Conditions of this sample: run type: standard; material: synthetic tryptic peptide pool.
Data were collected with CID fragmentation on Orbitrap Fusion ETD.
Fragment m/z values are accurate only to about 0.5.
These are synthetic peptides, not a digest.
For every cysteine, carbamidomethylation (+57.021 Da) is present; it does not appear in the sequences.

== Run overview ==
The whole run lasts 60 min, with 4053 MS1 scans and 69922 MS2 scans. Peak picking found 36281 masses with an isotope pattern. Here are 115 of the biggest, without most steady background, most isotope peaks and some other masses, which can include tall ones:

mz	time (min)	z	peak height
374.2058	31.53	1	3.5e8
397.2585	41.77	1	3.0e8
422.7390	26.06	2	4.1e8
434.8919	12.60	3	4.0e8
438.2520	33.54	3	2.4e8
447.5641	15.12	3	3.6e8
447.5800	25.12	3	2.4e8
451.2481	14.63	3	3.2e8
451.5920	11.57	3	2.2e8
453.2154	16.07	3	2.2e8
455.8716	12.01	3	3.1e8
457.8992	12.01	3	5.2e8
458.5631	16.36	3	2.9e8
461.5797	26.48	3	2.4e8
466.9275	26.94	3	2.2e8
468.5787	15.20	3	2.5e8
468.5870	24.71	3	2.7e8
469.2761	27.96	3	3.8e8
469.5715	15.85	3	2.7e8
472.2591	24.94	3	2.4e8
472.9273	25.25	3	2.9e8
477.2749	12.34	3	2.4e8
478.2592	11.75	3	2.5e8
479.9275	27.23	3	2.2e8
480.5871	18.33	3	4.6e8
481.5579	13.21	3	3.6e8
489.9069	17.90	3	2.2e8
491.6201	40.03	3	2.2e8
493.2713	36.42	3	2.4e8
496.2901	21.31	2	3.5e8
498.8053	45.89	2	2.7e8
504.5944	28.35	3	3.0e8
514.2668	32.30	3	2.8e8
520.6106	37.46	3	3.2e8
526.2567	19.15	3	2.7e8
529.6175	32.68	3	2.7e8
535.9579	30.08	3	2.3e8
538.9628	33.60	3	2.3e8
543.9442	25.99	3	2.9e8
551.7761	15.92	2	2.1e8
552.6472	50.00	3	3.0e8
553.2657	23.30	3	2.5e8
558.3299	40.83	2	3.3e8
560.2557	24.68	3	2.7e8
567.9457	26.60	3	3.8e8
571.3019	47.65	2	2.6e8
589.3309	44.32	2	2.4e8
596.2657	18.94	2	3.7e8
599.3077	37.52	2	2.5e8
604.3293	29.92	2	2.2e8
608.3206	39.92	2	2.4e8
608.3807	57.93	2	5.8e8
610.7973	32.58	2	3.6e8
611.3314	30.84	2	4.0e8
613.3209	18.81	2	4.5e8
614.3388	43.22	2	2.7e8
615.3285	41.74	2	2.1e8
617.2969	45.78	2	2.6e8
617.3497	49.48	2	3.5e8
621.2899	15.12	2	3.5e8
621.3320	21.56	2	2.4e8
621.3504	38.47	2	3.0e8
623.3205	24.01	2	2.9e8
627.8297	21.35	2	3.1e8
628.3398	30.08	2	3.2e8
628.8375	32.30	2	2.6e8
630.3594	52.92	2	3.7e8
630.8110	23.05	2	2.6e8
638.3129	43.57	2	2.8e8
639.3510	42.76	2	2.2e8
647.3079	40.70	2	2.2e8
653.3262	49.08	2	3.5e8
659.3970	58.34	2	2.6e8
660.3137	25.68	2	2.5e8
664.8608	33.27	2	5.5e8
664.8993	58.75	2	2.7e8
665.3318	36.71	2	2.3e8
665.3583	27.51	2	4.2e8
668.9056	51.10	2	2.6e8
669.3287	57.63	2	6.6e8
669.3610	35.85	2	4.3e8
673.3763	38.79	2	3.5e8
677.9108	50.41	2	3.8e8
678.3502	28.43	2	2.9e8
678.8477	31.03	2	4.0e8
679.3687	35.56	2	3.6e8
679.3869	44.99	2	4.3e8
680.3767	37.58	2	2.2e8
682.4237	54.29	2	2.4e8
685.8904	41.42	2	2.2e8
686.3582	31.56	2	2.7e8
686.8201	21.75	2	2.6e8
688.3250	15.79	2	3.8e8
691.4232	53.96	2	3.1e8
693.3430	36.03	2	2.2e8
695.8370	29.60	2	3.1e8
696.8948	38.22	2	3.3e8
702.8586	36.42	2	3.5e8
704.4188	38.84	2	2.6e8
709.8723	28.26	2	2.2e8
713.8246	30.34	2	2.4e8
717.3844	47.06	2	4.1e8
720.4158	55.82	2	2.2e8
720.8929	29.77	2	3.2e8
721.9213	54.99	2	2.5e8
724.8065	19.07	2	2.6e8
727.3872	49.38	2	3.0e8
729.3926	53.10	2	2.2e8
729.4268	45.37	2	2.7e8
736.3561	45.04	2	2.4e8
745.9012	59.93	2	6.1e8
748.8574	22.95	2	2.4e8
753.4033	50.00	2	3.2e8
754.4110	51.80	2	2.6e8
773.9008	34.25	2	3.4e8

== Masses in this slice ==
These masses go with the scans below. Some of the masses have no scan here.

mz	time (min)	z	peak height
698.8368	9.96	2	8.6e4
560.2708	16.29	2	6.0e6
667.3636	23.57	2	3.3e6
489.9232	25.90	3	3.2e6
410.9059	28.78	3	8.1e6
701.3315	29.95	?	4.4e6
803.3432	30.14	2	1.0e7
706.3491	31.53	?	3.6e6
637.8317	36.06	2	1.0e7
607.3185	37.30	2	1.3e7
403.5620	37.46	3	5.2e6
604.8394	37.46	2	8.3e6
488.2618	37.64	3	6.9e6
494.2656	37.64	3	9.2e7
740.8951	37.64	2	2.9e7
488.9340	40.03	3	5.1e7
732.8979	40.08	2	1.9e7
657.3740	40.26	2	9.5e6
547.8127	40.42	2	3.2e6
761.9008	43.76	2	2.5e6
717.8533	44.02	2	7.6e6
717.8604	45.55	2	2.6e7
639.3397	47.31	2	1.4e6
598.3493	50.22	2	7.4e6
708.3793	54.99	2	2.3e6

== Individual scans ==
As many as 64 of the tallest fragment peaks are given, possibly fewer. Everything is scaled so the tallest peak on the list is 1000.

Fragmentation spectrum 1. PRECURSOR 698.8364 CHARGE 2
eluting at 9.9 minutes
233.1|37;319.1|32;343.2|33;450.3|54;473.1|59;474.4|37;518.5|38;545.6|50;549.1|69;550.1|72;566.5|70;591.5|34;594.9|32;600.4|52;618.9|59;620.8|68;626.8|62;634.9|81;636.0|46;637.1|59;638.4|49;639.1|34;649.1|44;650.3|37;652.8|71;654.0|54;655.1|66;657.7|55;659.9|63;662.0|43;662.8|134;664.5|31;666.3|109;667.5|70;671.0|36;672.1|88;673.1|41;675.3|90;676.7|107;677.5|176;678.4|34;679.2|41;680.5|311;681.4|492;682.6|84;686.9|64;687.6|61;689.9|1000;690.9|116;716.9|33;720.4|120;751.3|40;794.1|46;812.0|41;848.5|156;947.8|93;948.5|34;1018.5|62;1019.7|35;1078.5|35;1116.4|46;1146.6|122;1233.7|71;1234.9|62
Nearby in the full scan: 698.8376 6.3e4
Assignments: 319.1 y3 +GSR | 720.4 y7 | 848.5 y8 +Q | 474.4 y9(2+) +V | 1018.5 y10 +A | 1146.6 y11 +Q | 1233.7 y12 +S | 450.3 b4 | 677.5 b6 +VQ | 1078.5 b10 | 233.1 b2-18 | 689.9 parent-18(2+) | 678.4 b6 M+1 | 1019.7 y10 M+1
Sequences that fit:
1. [Delta:H(2)C(2)]-HSQAVQGQSEGSR - 0.85
2. none of these - 0.15

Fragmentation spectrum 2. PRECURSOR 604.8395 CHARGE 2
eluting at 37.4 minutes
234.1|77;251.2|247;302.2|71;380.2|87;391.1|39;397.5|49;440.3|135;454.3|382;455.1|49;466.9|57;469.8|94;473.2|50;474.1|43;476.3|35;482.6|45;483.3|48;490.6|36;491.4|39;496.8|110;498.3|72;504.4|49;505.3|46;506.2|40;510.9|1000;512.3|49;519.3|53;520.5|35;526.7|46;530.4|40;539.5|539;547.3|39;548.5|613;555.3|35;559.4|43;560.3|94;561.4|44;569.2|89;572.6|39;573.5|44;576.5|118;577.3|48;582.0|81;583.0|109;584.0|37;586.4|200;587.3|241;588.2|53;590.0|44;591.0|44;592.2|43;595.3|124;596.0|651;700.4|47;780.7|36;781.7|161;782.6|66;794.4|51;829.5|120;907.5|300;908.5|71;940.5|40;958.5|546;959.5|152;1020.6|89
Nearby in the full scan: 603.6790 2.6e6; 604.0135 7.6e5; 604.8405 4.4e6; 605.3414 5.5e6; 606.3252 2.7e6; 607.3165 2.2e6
Assignments: 302.2 y3 +LGL | 700.4 y6 +REI | 829.5 y7 +E | 958.5 y8 +E | 548.5 y9(2+) +H | 251.2 b2 +IH | 380.2 b3 +E | 794.4 b6 +ERE | 907.5 b7 +I | 454.3 b7(2+) | 1020.6 b8 +L | 510.9 b8(2+) | 940.5 y8-18 | 491.4 b4-18 | 539.5 b9(2+) or y9-18(2+) | 596.0 parent-18(2+) | 908.5 b7 M+1 | 959.5 y8 M+1
Sequences that fit:
1. IHEEREILGL - 0.99

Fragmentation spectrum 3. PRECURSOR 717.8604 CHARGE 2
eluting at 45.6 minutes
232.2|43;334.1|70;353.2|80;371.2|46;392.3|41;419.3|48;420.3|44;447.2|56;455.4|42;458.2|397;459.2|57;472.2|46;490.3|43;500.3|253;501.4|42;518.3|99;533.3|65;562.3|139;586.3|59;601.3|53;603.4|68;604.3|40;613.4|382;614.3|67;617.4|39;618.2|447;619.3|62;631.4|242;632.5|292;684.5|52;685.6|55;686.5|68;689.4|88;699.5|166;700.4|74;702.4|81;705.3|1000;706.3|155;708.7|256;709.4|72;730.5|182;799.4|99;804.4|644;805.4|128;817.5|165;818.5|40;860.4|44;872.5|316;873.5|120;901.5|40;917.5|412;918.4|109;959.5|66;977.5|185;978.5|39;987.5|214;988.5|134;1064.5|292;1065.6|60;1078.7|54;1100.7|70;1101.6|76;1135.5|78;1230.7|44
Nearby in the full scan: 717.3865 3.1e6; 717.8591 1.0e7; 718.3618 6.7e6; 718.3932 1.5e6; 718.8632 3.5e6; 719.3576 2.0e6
Assignments: 232.2 y2 +GR | 458.2 y4 +PE | 618.2 y5 +C | 705.3 y6 +S | 804.4 y7 +V | 917.5 y8 +L | 1064.5 y9 +F | 1135.5 y10 +A | 371.2 b4 | 518.3 b5 +F | 631.4 b6 +L | 730.5 b7 +V | 817.5 b8 +S | 977.5 b9 +C | 601.3 y5-17 | 1230.7 y11-18 | 500.3 b5-18 | 613.4 b6-18 | 799.4 b8-18 | 959.5 b9-18 | 490.3 a5 | 603.4 a6 | 702.4 a7 | 708.7 parent-18(2+) | 459.2 y4 M+1 | 501.4 b5-18 M+1 | 614.3 b6-18 M+1 | 619.3 y5 M+1 | 706.3 y6 M+1 | 805.4 y7 M+1 | 818.5 b8 M+1 | 918.4 y8 M+1 | 978.5 b9 M+1 | 1065.6 y9 M+1
Sequences that fit:
1. EGLAFLVSCPEGR - 0.99

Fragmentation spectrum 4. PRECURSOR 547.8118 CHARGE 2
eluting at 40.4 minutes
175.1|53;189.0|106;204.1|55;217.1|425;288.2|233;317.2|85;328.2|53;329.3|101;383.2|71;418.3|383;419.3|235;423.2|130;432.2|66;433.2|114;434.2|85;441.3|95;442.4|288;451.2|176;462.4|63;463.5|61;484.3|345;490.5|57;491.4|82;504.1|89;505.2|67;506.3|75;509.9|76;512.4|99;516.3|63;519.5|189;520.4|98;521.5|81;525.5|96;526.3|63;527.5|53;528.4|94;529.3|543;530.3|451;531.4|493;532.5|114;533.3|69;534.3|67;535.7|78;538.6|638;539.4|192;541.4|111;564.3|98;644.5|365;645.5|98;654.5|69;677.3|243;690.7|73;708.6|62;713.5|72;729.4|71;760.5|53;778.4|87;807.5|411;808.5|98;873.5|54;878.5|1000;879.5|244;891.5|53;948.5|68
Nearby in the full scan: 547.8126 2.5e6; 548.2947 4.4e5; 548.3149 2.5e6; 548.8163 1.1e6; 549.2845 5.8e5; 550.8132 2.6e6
Assignments: 204.1 y2 +GK | 317.2 y3 +L | 418.3 y4 +T | 531.4 y5 +I | 644.5 y6 +L | 807.5 y7 +Y | 878.5 y8 +A | 217.1 b2 +SE | 288.2 b3 +A | 451.2 b4 +Y | 564.3 b5 +L | 677.3 b6 +I | 778.4 b7 +T | 891.5 b8 +L | 948.5 b9 +G | 433.2 b4-18 | 760.5 b7-18 | 873.5 b8-18 | 189.0 a2 | 423.2 a4 | 538.6 parent-18(2+) | 532.5 y5 M+1 | 645.5 y6 M+1 | 808.5 y7 M+1 | 879.5 y8 M+1
Sequences that fit:
1. SEAYLITLGK - 0.50
2. SEAYLLTLGK - 0.50

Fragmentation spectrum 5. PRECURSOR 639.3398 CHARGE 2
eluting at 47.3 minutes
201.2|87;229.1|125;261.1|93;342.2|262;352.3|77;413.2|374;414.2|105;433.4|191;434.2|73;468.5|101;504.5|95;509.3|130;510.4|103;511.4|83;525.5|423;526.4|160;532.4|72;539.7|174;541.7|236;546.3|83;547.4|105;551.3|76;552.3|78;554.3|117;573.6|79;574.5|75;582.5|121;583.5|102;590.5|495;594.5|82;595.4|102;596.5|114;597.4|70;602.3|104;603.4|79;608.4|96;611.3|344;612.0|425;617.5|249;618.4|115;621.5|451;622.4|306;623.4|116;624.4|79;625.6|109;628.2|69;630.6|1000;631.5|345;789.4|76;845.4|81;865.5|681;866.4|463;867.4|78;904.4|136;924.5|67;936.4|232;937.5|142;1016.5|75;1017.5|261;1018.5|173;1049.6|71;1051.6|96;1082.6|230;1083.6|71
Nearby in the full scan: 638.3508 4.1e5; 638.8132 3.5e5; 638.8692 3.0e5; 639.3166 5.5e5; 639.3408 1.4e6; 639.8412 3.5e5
Assignments: 865.5 y7 | 433.4 y7(2+) | 936.4 y8 +A | 1049.6 y9 +L | 525.5 y9(2+) | 229.1 b2 +DI | 342.2 b3 +L | 1051.6 b9 | 201.2 a2 | 413.2 y3 or b4 | 630.6 parent-18(2+) | 866.4 y7 M+1 | 937.5 y8 M+1
Sequences that fit:
1. DILAPNLQWHA - 0.99

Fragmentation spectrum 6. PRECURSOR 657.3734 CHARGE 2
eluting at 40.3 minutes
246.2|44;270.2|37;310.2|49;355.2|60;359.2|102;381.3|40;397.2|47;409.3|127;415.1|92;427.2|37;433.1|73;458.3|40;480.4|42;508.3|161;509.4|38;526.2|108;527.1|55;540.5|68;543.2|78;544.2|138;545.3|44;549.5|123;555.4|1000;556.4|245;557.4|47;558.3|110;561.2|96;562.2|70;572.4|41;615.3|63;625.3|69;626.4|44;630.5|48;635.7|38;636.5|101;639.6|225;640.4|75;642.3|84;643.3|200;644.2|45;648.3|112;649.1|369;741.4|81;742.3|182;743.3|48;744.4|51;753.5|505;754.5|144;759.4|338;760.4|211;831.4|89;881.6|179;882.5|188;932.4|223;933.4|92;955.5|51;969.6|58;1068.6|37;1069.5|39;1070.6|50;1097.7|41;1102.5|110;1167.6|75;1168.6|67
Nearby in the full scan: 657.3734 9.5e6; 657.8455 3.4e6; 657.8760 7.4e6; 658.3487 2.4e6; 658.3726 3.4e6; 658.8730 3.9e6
Assignments: 246.2 y2 +VK | 359.2 y3 +L | 458.3 y4 +V | 555.4 y5 +P | 753.5 y7 +VV | 881.6 y8 +Q | 1097.7 y10 +SE | 549.5 y10(2+) | 433.1 b4 | 561.2 b5 +Q | 759.4 b7 +VV | 955.5 b9 +PV | 1068.6 b10 +L | 1167.6 b11 +V | 636.5 y6-18 | 415.1 b4-18 | 543.2 b5-18 | 544.2 b5-17 | 642.3 b6-18 | 643.3 b6-17 | 741.4 b7-18 | 742.3 b7-17 | 648.3 parent-18(2+) | 545.3 b5-17 M+1 | 556.4 y5 M+1 | 644.2 b6-17 M+1 | 743.3 b7-17 M+1 | 754.5 y7 M+1 | 760.4 b7 M+1 | 1168.6 b11 M+1
Sequences that fit:
1. DTSEQVVPVLVK - 0.99

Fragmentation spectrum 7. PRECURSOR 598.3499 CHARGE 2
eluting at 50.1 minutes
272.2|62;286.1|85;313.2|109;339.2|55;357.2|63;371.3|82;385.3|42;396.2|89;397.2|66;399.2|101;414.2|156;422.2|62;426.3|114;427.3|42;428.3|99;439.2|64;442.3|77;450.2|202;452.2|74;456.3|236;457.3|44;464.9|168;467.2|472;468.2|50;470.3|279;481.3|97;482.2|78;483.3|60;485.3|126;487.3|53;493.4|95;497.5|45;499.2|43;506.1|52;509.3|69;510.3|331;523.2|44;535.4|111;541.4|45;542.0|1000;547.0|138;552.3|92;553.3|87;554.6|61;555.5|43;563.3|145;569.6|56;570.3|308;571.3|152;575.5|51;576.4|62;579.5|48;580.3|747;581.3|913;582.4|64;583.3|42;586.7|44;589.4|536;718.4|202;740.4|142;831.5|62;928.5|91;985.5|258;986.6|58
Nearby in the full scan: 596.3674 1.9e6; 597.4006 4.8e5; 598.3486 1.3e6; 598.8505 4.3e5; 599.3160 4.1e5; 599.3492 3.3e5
Assignments: 272.2 y2 +PR | 385.3 y3 +L | 456.3 y4 +A | 571.3 y5 +D | 286.1 y5(2+) | 718.4 y6 +F | 831.5 y7 +L | 928.5 y8 +P | 464.9 y8(2+) | 985.5 y9 +G | 493.4 y9(2+) | 542.0 y10(2+) +P | 740.4 b7 | 439.2 y4-17 | 589.4 parent-18(2+) | 457.3 y4 M+1 | 986.6 y9 M+1
Sequences that fit:
1. LPGPLFDALPR - 0.99

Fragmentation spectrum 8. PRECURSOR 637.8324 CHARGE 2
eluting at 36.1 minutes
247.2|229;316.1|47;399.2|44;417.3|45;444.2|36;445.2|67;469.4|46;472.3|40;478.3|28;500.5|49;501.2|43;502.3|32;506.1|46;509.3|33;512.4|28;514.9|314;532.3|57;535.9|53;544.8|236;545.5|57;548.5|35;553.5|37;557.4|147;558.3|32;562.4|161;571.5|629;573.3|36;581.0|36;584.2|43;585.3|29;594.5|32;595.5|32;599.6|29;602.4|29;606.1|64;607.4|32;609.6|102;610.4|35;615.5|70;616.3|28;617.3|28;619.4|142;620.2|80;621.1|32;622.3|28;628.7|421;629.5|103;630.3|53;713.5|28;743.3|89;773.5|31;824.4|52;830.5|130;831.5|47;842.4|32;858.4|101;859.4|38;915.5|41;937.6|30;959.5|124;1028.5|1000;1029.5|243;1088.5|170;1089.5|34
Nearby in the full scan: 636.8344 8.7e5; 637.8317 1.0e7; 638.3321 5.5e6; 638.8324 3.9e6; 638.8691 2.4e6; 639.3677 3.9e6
Assignments: 247.2 y2 +ID | 532.3 y5 +DGI | 773.5 y7 +KI | 830.5 y8 +G | 959.5 y9 +E | 1088.5 y10 +E | 544.8 y10(2+) | 316.1 b3 +SVE | 445.2 b4 +E | 743.3 b7 +GKI | 858.4 b8 +D | 915.5 b9 +G | 1028.5 b10 +I | 514.9 b10(2+) | 571.5 b11(2+) +I | 399.2 y4-18 | 562.4 b11-18(2+) | 628.7 parent-18(2+) | 831.5 y8 M+1 | 859.4 b8 M+1 | 1029.5 b10 M+1 | 1089.5 y10 M+1
Sequences that fit:
1. SVEEGKIDGIID - 0.99

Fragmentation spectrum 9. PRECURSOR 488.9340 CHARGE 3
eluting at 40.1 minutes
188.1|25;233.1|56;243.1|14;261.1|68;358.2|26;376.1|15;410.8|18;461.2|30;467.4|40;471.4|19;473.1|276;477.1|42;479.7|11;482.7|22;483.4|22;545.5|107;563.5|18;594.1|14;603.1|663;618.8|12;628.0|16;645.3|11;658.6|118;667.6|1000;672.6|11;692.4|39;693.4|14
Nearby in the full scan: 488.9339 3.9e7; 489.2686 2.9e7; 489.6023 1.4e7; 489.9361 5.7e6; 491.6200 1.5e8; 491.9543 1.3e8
Assignments: 692.4 y6 | 467.4 y8(2+) +LK | 545.5 y10(2+) +GV | 603.1 y11(2+) +D | 667.6 y12(2+) +E | 261.1 b2 +ME | 658.6 y12-18(2+) | 233.1 a2 | 693.4 y6 M+1
Sequences that fit:
1. MEDGVLKEGFLVK - 0.99

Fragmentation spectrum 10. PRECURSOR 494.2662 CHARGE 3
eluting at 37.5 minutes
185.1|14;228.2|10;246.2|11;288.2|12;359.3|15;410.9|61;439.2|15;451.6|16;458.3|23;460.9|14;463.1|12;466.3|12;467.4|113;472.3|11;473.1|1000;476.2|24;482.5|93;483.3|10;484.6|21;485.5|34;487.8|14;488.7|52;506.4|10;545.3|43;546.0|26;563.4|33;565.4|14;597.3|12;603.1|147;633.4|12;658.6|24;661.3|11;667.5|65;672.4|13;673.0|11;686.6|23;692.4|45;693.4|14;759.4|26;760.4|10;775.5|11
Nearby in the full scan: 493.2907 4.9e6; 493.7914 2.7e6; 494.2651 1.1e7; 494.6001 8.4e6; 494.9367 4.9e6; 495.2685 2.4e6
Compared with scan 9, this peptide measures about 16.00 Da heavier. Recurring here: that scan's y6, y8(2+), y11(2+) and y12(2+).
Assignments: 563.4 y5 | 692.4 y6 +E | 410.9 y7(2+) +K | 467.4 y8(2+) +L | 603.1 y11(2+) +DGV | 667.5 y12(2+) +E | 458.3 y8-18(2+) | 693.4 y6 M+1
Sequences that fit:
1. M[Oxidation]EDGVLKEGFLVK - 0.99

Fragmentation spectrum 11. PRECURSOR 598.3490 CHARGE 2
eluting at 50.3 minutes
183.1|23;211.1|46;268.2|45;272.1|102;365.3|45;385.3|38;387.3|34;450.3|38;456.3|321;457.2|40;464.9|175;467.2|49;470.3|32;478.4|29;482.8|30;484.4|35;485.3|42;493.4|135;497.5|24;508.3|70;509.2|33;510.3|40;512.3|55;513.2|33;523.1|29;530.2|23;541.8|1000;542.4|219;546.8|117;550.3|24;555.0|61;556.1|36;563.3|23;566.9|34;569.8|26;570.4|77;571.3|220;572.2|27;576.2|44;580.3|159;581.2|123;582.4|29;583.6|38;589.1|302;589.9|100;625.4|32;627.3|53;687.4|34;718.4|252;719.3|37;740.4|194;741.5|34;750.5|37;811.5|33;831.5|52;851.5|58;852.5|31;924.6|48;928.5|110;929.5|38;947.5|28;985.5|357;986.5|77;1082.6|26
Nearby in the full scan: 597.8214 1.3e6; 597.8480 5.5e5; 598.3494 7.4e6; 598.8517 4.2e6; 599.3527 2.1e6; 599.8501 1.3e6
Same precursor as scan 7 and at about the same time. Recurring here: scan 7's y5, y6, y7, y8, y8(2+), y9, y9(2+) and y10(2+).
Assignments: 272.1 y2 +PR | 385.3 y3 +L | 456.3 y4 +A | 571.3 y5 +D | 718.4 y6 +F | 831.5 y7 +L | 928.5 y8 +P | 464.9 y8(2+) | 985.5 y9 +G | 493.4 y9(2+) | 1082.6 y10 +P | 541.8 y10(2+) | 211.1 b2 +LP | 268.2 b3 +G | 365.3 b4 +P | 478.4 b5 +L | 625.4 b6 +F | 740.4 b7 +D | 811.5 b8 +A | 924.6 b9 +L | 183.1 a2 | 450.3 a5 | 589.1 parent-18(2+) | 457.2 y4 M+1 | 572.2 y5 M+1 | 719.3 y6 M+1 | 741.5 b7 M+1 | 929.5 y8 M+1 | 986.5 y9 M+1
Sequences that fit:
1. LPGPLFDALPR - 0.99

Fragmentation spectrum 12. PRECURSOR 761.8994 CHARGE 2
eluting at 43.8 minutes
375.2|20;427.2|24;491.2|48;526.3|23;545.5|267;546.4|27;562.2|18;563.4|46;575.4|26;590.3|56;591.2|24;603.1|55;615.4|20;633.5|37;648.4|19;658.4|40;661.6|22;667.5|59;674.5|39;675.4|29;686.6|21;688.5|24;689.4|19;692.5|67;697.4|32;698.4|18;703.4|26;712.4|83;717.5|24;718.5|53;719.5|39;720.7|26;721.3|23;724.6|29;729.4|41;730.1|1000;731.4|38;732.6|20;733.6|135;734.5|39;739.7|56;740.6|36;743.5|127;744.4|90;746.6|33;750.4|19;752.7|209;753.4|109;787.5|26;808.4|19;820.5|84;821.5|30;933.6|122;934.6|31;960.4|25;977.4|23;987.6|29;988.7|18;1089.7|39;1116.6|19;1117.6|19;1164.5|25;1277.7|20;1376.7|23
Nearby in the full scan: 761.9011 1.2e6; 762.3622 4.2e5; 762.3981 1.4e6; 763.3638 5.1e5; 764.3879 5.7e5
Compared with scan 10, the neutral mass is about 42.01 Da heavier. Recurring here: that scan's y5, y6, y11(2+) and y12(2+).
Assignments: 563.4 y5 | 692.5 y6 +E | 820.5 y7 +K | 933.6 y8 +L | 1089.7 y10 +GV | 603.1 y11(2+) +D | 667.5 y12(2+) +E | 491.2 b4 | 590.3 b5 +V | 703.4 b6 +L | 960.4 b8 +KE | 1164.5 b10 +GF | 1277.7 b11 +L | 1376.7 b12 +V | 674.5 y6-18 | 545.5 y10(2+) or y5-18 | 752.7 parent-18(2+) | 591.2 b5 M+1 | 821.5 y7 M+1 | 934.6 y8 M+1
Sequences that fit:
1. [Acetyl]-M[Oxidation]EDGVLKEGFLVK - 0.99

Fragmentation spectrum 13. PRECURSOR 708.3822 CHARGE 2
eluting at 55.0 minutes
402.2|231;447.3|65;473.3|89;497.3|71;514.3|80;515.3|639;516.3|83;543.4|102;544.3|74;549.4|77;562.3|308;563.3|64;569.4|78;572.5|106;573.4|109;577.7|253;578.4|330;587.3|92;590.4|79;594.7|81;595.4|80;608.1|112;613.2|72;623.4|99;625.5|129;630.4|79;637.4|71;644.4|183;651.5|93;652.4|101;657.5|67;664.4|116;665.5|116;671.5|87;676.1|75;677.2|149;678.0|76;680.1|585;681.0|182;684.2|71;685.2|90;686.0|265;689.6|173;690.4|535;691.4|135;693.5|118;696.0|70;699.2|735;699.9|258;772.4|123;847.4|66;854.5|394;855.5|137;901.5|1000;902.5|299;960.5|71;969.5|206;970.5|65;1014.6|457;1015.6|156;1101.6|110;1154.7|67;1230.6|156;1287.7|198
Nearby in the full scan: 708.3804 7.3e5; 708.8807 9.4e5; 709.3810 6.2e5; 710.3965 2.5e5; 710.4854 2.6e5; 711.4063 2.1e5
Assignments: no assignments
Sequences that fit: no reliable match

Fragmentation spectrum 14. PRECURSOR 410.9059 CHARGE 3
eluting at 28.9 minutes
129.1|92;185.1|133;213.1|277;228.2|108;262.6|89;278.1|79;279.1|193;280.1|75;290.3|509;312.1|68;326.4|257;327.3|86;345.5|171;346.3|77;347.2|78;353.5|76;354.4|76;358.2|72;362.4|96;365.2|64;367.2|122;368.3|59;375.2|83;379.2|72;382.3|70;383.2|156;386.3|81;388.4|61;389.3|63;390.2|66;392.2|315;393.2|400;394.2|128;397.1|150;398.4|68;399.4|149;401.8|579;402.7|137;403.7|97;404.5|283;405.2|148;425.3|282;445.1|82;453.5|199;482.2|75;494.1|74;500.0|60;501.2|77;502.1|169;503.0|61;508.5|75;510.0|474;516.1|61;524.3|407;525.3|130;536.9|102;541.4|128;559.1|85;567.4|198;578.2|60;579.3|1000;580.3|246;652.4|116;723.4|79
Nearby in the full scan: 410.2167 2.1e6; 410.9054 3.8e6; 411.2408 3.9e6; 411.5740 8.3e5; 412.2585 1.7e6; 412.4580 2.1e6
Assignments: 482.2 y4 | 579.3 y5 +P | 290.3 y5(2+) | 453.5 y8(2+) +VVQ | 510.0 y9(2+) +I | 567.4 y10(2+) +D | 213.1 b2 +PD | 524.3 b5 +IVV | 262.6 b5(2+) | 652.4 b6 +Q | 375.2 b7(2+) +P | 185.1 a2 | 425.3 y3 or b4 | 405.2 parent-18(3+) | 525.3 b5 M+1 | 580.3 y5 M+1
Sequences that fit:
1. PDIVVQPGHIR - 0.99

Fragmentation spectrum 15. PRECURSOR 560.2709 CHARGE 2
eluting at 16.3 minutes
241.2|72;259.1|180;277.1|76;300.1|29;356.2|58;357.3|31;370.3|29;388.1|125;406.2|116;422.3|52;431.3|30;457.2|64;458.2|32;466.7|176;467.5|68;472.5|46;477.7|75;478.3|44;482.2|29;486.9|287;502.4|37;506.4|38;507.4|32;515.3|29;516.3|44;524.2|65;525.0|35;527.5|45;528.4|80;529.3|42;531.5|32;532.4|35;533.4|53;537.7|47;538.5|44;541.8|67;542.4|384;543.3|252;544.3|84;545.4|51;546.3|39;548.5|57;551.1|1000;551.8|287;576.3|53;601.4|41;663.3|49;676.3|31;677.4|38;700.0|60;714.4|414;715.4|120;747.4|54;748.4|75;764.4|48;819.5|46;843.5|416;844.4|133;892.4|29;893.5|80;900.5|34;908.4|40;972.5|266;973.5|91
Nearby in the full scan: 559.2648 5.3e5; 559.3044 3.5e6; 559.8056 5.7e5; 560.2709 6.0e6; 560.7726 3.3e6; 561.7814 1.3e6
Assignments: 277.1 y2 +EE | 406.2 y3 +E | 576.3 y5 +GI | 663.3 y6 +S | 764.4 y7 +T | 892.4 y8 +Q | 356.2 b3 +RAQ | 457.2 b4 +T | 544.3 b5 +S | 601.4 b6 +G | 714.4 b7 +I | 843.5 b8 +E | 972.5 b9 +E | 486.9 b9(2+) | 259.1 y2-18 | 388.1 y3-18 | 516.3 a5 | 551.1 parent-18(2+) | 715.4 b7 M+1 | 844.4 b8 M+1 | 973.5 b9 M+1
Sequences that fit:
1. RAQTSGIEEE - 0.99

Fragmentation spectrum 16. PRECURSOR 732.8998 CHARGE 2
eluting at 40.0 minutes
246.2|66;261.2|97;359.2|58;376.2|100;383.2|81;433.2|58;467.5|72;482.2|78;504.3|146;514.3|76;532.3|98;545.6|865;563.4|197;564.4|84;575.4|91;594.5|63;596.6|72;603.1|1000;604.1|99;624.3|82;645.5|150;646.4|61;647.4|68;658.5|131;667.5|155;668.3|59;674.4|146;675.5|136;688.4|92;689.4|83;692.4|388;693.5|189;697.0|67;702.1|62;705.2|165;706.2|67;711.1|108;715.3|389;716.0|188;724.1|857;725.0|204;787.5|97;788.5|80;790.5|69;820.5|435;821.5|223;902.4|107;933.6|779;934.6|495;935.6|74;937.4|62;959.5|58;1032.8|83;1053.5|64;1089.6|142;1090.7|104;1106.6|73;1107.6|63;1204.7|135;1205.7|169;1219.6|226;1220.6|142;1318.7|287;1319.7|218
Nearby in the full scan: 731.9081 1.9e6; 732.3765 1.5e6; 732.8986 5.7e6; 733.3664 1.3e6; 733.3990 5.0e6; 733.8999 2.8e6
Same neutral mass as scan 9, in a different charge state and at about the same time. The peaks in common include that scan's b2, y6, y8(2+), y10(2+), y11(2+) and y12(2+).
Assignments: 246.2 y2 +VK | 359.2 y3 +L | 563.4 y5 +GF | 692.4 y6 +E | 820.5 y7 +K | 933.6 y8 +L | 467.5 y8(2+) | 1032.8 y9 +V | 1089.6 y10 +G | 545.6 y10(2+) | 1204.7 y11 +D | 603.1 y11(2+) | 667.5 y12(2+) +E | 261.2 b2 +ME | 376.2 b3 +D | 433.2 b4 +G | 532.3 b5 +V | 902.4 b8 +LKE | 959.5 b9 +G | 1106.6 b10 +F | 1219.6 b11 +L | 1318.7 b12 +V | 674.4 y6-18 | 658.5 y12-18(2+) | 514.3 b5-18 | 504.3 a5 | 724.1 parent-18(2+) | 564.4 y5 M+1 | 693.5 y6 M+1 | 821.5 y7 M+1 | 934.6 y8 M+1 | 1090.7 y10 M+1 | 1107.6 b10 M+1 | 1220.6 b11 M+1 | 1319.7 b12 M+1
Sequences that fit:
1. MEDGVLKEGFLVK - 0.99

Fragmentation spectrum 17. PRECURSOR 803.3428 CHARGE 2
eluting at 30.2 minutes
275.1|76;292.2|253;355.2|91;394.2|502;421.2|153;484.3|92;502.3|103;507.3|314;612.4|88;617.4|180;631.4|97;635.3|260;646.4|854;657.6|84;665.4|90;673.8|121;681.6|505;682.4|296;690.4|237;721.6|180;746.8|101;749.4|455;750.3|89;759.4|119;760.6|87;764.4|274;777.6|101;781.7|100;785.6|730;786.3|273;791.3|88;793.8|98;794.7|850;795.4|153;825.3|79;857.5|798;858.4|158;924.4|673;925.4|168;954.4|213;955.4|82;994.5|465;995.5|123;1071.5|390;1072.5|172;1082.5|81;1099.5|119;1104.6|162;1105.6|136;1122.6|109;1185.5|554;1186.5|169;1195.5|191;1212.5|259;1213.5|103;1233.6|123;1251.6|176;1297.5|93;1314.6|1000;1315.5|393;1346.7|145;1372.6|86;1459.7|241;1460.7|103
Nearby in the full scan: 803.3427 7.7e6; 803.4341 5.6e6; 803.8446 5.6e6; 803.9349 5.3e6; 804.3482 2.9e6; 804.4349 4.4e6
Assignments: 394.2 y3 +CSK | 507.3 y4 +I | 635.3 y5 +Q | 764.4 y6 +E | 924.4 y7 +C | 1071.5 y8 +F | 1185.5 y9 +N | 1314.6 y10 +E | 292.2 b2 +YQ | 421.2 b3 +E | 1099.5 b8 | 1212.5 b9 +I | 1372.6 b10 +C | 1459.7 b11 +S | 617.4 y5-18 | 1297.5 y10-17 | 275.1 b2-17 | 665.4 b5-17 | 825.3 b6-17 | 954.4 b7-17 | 1082.5 b8-17 | 1195.5 b9-17 | 794.7 parent-18(2+) | 925.4 y7 M+1 | 955.4 b7-17 M+1 | 1072.5 y8 M+1 | 1186.5 y9 M+1 | 1213.5 b9 M+1 | 1315.5 y10 M+1 | 1460.7 b11 M+1
Sequences that fit:
1. YQENFCEQICSK - 0.99

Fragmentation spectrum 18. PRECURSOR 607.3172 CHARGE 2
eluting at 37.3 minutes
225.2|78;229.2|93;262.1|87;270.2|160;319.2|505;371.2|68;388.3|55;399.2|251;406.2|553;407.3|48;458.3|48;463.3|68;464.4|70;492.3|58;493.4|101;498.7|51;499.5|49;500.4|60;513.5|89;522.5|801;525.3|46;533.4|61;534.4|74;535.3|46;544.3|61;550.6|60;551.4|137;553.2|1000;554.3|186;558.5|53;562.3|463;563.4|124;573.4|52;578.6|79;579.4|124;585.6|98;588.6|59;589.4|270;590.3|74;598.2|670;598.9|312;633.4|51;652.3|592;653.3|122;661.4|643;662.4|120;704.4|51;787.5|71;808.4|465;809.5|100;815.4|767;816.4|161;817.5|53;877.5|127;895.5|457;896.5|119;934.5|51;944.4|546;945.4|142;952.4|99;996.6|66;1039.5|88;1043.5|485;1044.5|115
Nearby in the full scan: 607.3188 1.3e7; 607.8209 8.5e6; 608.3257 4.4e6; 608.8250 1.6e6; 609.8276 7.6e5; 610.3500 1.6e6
Assignments: 262.1 y2 +SR | 319.2 y3 +G | 406.2 y4 +S | 553.2 y5 +F | 652.3 y6 +V | 815.4 y7 +Y | 944.4 y8 +E | 1043.5 y9 +V | 522.5 y9(2+) | 270.2 b3 +AVV | 399.2 b4 +E | 562.3 b5 +Y | 661.4 b6 +V | 808.4 b7 +F | 895.5 b8 +S | 952.4 b9 +G | 1039.5 b10 +S | 388.3 y4-18 | 513.5 y9-18(2+) | 544.3 b5-18 | 877.5 b8-18 | 934.5 b9-18 | 371.2 a4 | 534.4 a5 | 633.4 a6 | 598.2 parent-18(2+) | 407.3 y4 M+1 | 554.3 y5 M+1 | 563.4 b5 M+1 | 653.3 y6 M+1 | 662.4 b6 M+1 | 809.5 b7 M+1 | 816.4 y7 M+1 | 896.5 b8 M+1 | 945.4 y8 M+1 | 1044.5 y9 M+1
Sequences that fit:
1. AVVEYVFSGSR - 0.99

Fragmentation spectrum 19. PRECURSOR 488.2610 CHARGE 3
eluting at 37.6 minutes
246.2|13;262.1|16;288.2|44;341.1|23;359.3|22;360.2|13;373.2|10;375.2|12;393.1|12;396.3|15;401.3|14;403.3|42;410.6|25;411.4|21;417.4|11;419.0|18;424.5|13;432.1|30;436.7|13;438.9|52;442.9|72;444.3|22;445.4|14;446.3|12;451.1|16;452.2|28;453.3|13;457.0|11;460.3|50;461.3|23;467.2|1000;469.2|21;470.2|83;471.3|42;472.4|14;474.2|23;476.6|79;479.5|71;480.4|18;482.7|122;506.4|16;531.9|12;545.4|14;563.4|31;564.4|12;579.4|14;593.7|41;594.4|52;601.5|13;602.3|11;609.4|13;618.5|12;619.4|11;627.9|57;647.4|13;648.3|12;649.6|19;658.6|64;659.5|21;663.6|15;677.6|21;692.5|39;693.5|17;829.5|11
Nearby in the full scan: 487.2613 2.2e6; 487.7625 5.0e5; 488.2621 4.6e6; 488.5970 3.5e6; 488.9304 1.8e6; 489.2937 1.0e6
Compared with scan 10, this peptide measures about 18.02 Da lighter. The peaks in common include that scan's y5, y6 and y8(2+). Moved by the same mass, divided by the ion's charge: scan 10's y12(2+) to 658.6.
Assignments: 359.3 y3 +LVK | 563.4 y5 +GF | 692.5 y6 +E | 467.2 y8(2+) +LK | 658.6 y12(2+) | 479.5 b9(2+) | 470.2 b9-18(2+) | 482.7 parent-18(3+) | 564.4 y5 M+1 | 693.5 y6 M+1
Sequences that fit:
1. M[Oxidation]ED[Dehydrated]GVLKEGFLVK - 0.80
2. none of these - 0.20

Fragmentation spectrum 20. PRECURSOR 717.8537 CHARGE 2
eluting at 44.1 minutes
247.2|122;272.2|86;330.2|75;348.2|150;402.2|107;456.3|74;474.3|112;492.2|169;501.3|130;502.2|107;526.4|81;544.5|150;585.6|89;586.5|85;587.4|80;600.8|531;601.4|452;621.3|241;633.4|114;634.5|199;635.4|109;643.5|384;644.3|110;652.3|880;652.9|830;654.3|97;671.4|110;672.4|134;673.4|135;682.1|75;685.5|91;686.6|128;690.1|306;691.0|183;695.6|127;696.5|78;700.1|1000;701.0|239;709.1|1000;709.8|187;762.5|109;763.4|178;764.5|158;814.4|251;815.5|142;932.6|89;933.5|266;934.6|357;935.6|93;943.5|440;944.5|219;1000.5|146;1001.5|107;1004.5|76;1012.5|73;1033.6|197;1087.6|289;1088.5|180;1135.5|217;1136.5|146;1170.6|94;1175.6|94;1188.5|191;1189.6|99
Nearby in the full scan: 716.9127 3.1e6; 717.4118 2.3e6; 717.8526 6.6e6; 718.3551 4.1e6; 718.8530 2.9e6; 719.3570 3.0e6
Assignments: 247.2 y2 +DL | 348.2 y3 +T | 492.2 y5 +GS | 621.3 y6 +E | 1135.5 y10 | 814.4 b6 | 943.5 b7 +E | 1000.5 b8 +G | 1087.6 b9 +S | 1188.5 b10 +T | 652.3 b11(2+) +D | 330.2 y3-18 | 474.3 y5-18 | 1170.6 b10-18 | 272.2 a2 | 685.5 a5 | 709.1 parent-18(2+) | 815.5 b6 M+1 | 944.5 b7 M+1 | 1001.5 b8 M+1 | 1088.5 b9 M+1 | 1136.5 y10 M+1 | 1189.6 b10 M+1
Sequences that fit:
1. WIYHLTEGSTDL - 0.99

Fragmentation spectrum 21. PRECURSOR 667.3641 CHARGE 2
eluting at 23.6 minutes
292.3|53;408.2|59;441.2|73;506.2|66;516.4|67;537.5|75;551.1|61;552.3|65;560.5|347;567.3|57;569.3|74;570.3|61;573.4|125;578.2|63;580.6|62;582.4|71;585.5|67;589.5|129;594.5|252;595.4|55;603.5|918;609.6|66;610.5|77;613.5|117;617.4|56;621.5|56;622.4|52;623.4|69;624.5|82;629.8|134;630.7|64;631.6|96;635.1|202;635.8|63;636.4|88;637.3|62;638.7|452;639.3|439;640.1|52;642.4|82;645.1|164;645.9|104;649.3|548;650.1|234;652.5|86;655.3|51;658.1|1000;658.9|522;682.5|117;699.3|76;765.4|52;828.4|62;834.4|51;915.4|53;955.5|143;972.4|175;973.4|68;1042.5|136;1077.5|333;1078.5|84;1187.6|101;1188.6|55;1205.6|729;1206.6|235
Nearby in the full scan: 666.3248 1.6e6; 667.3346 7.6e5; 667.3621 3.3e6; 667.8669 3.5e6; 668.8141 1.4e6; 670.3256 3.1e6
Assignments: no assignments
Sequences that fit: no reliable match

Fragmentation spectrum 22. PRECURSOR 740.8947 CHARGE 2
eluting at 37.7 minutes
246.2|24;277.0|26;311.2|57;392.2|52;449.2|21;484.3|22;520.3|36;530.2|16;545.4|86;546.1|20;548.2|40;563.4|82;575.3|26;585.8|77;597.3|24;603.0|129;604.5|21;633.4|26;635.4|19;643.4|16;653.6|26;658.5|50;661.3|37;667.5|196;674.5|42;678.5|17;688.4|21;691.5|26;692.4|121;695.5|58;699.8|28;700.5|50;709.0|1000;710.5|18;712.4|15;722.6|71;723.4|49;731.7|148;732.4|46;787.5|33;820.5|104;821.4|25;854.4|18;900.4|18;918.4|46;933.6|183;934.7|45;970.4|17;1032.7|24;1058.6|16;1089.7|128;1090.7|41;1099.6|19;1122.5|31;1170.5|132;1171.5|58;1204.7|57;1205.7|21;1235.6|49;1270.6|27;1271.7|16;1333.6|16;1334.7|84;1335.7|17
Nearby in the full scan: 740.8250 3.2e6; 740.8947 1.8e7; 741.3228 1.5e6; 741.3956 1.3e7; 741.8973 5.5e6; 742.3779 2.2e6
The same neutral mass as scan 10, in a different charge state and at about the same time. Recurring here: that scan's y5, y6, y11(2+) and y12(2+).
Assignments: 246.2 y2 +VK | 563.4 y5 +GFL | 692.4 y6 +E | 820.5 y7 +K | 933.6 y8 +L | 1032.7 y9 +V | 1089.7 y10 +G | 1204.7 y11 +D | 603.0 y11(2+) | 667.5 y12(2+) +E | 277.0 b2 +M[Oxidation]E | 392.2 b3 +D | 449.2 b4 +G | 548.2 b5 +V | 661.3 b6 +L | 918.4 b8 +KE | 1122.5 b10 +GF | 1235.6 b11 +L | 1334.7 b12 +V | 674.5 y6-18 | 530.2 b5-18 | 900.4 b8-18 | 520.3 a5 | 633.4 a6 | 545.4 y5-18 or y10(2+) | 731.7 parent-18(2+) | 821.4 y7 M+1 | 934.7 y8 M+1 | 1090.7 y10 M+1 | 1205.7 y11 M+1 | 1335.7 b12 M+1
Sequences that fit:
1. M[Oxidation]EDGVLKEGFLVK - 0.99

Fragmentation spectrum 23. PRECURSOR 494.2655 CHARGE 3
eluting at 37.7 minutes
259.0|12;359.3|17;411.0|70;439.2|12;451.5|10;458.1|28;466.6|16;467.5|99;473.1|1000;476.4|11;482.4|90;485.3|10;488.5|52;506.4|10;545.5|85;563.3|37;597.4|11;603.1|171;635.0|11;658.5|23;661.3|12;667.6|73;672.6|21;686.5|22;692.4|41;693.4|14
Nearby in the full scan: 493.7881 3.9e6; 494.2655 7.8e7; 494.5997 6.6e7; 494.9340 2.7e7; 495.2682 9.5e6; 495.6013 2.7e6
The same neutral mass as scan 22, at another charge and at about the same time. Shared peaks include scan 22's b6, y5, y6, y11(2+) and y12(2+).
Assignments: 563.3 y5 | 692.4 y6 +E | 411.0 y7(2+) +K | 467.5 y8(2+) +L | 545.5 y10(2+) +GV | 603.1 y11(2+) +D | 667.6 y12(2+) +E | 661.3 b6 | 658.5 y12-18(2+) | 693.4 y6 M+1
Sequences that fit:
1. M[Oxidation]EDGVLKEGFLVK - 0.99

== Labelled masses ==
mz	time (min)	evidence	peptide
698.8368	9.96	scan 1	[Delta:H(2)C(2)]-HSQAVQGQSEGSR
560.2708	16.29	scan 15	RAQTSGIEEE
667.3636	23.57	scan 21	not assigned
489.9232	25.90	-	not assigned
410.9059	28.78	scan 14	PDIVVQPGHIR
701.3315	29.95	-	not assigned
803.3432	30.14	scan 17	YQENFCEQICSK
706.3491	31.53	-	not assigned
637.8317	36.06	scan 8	SVEEGKIDGIID
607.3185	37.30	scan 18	AVVEYVFSGSR
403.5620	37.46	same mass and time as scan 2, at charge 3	IHEEREILGL
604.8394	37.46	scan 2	IHEEREILGL
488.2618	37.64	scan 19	M[Oxidation]ED[Dehydrated]GVLKEGFLVK (uncertain)
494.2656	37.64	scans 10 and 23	M[Oxidation]EDGVLKEGFLVK
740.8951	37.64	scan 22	M[Oxidation]EDGVLKEGFLVK
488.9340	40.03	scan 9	MEDGVLKEGFLVK
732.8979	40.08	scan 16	MEDGVLKEGFLVK
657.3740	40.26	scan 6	DTSEQVVPVLVK
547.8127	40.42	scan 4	SEAYLITLGK (I or L uncertain)
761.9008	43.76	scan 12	[Acetyl]-M[Oxidation]EDGVLKEGFLVK
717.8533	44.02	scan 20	WIYHLTEGSTDL
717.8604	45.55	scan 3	EGLAFLVSCPEGR
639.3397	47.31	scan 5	DILAPNLQWHA
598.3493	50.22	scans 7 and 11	LPGPLFDALPR
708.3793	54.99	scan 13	not assigned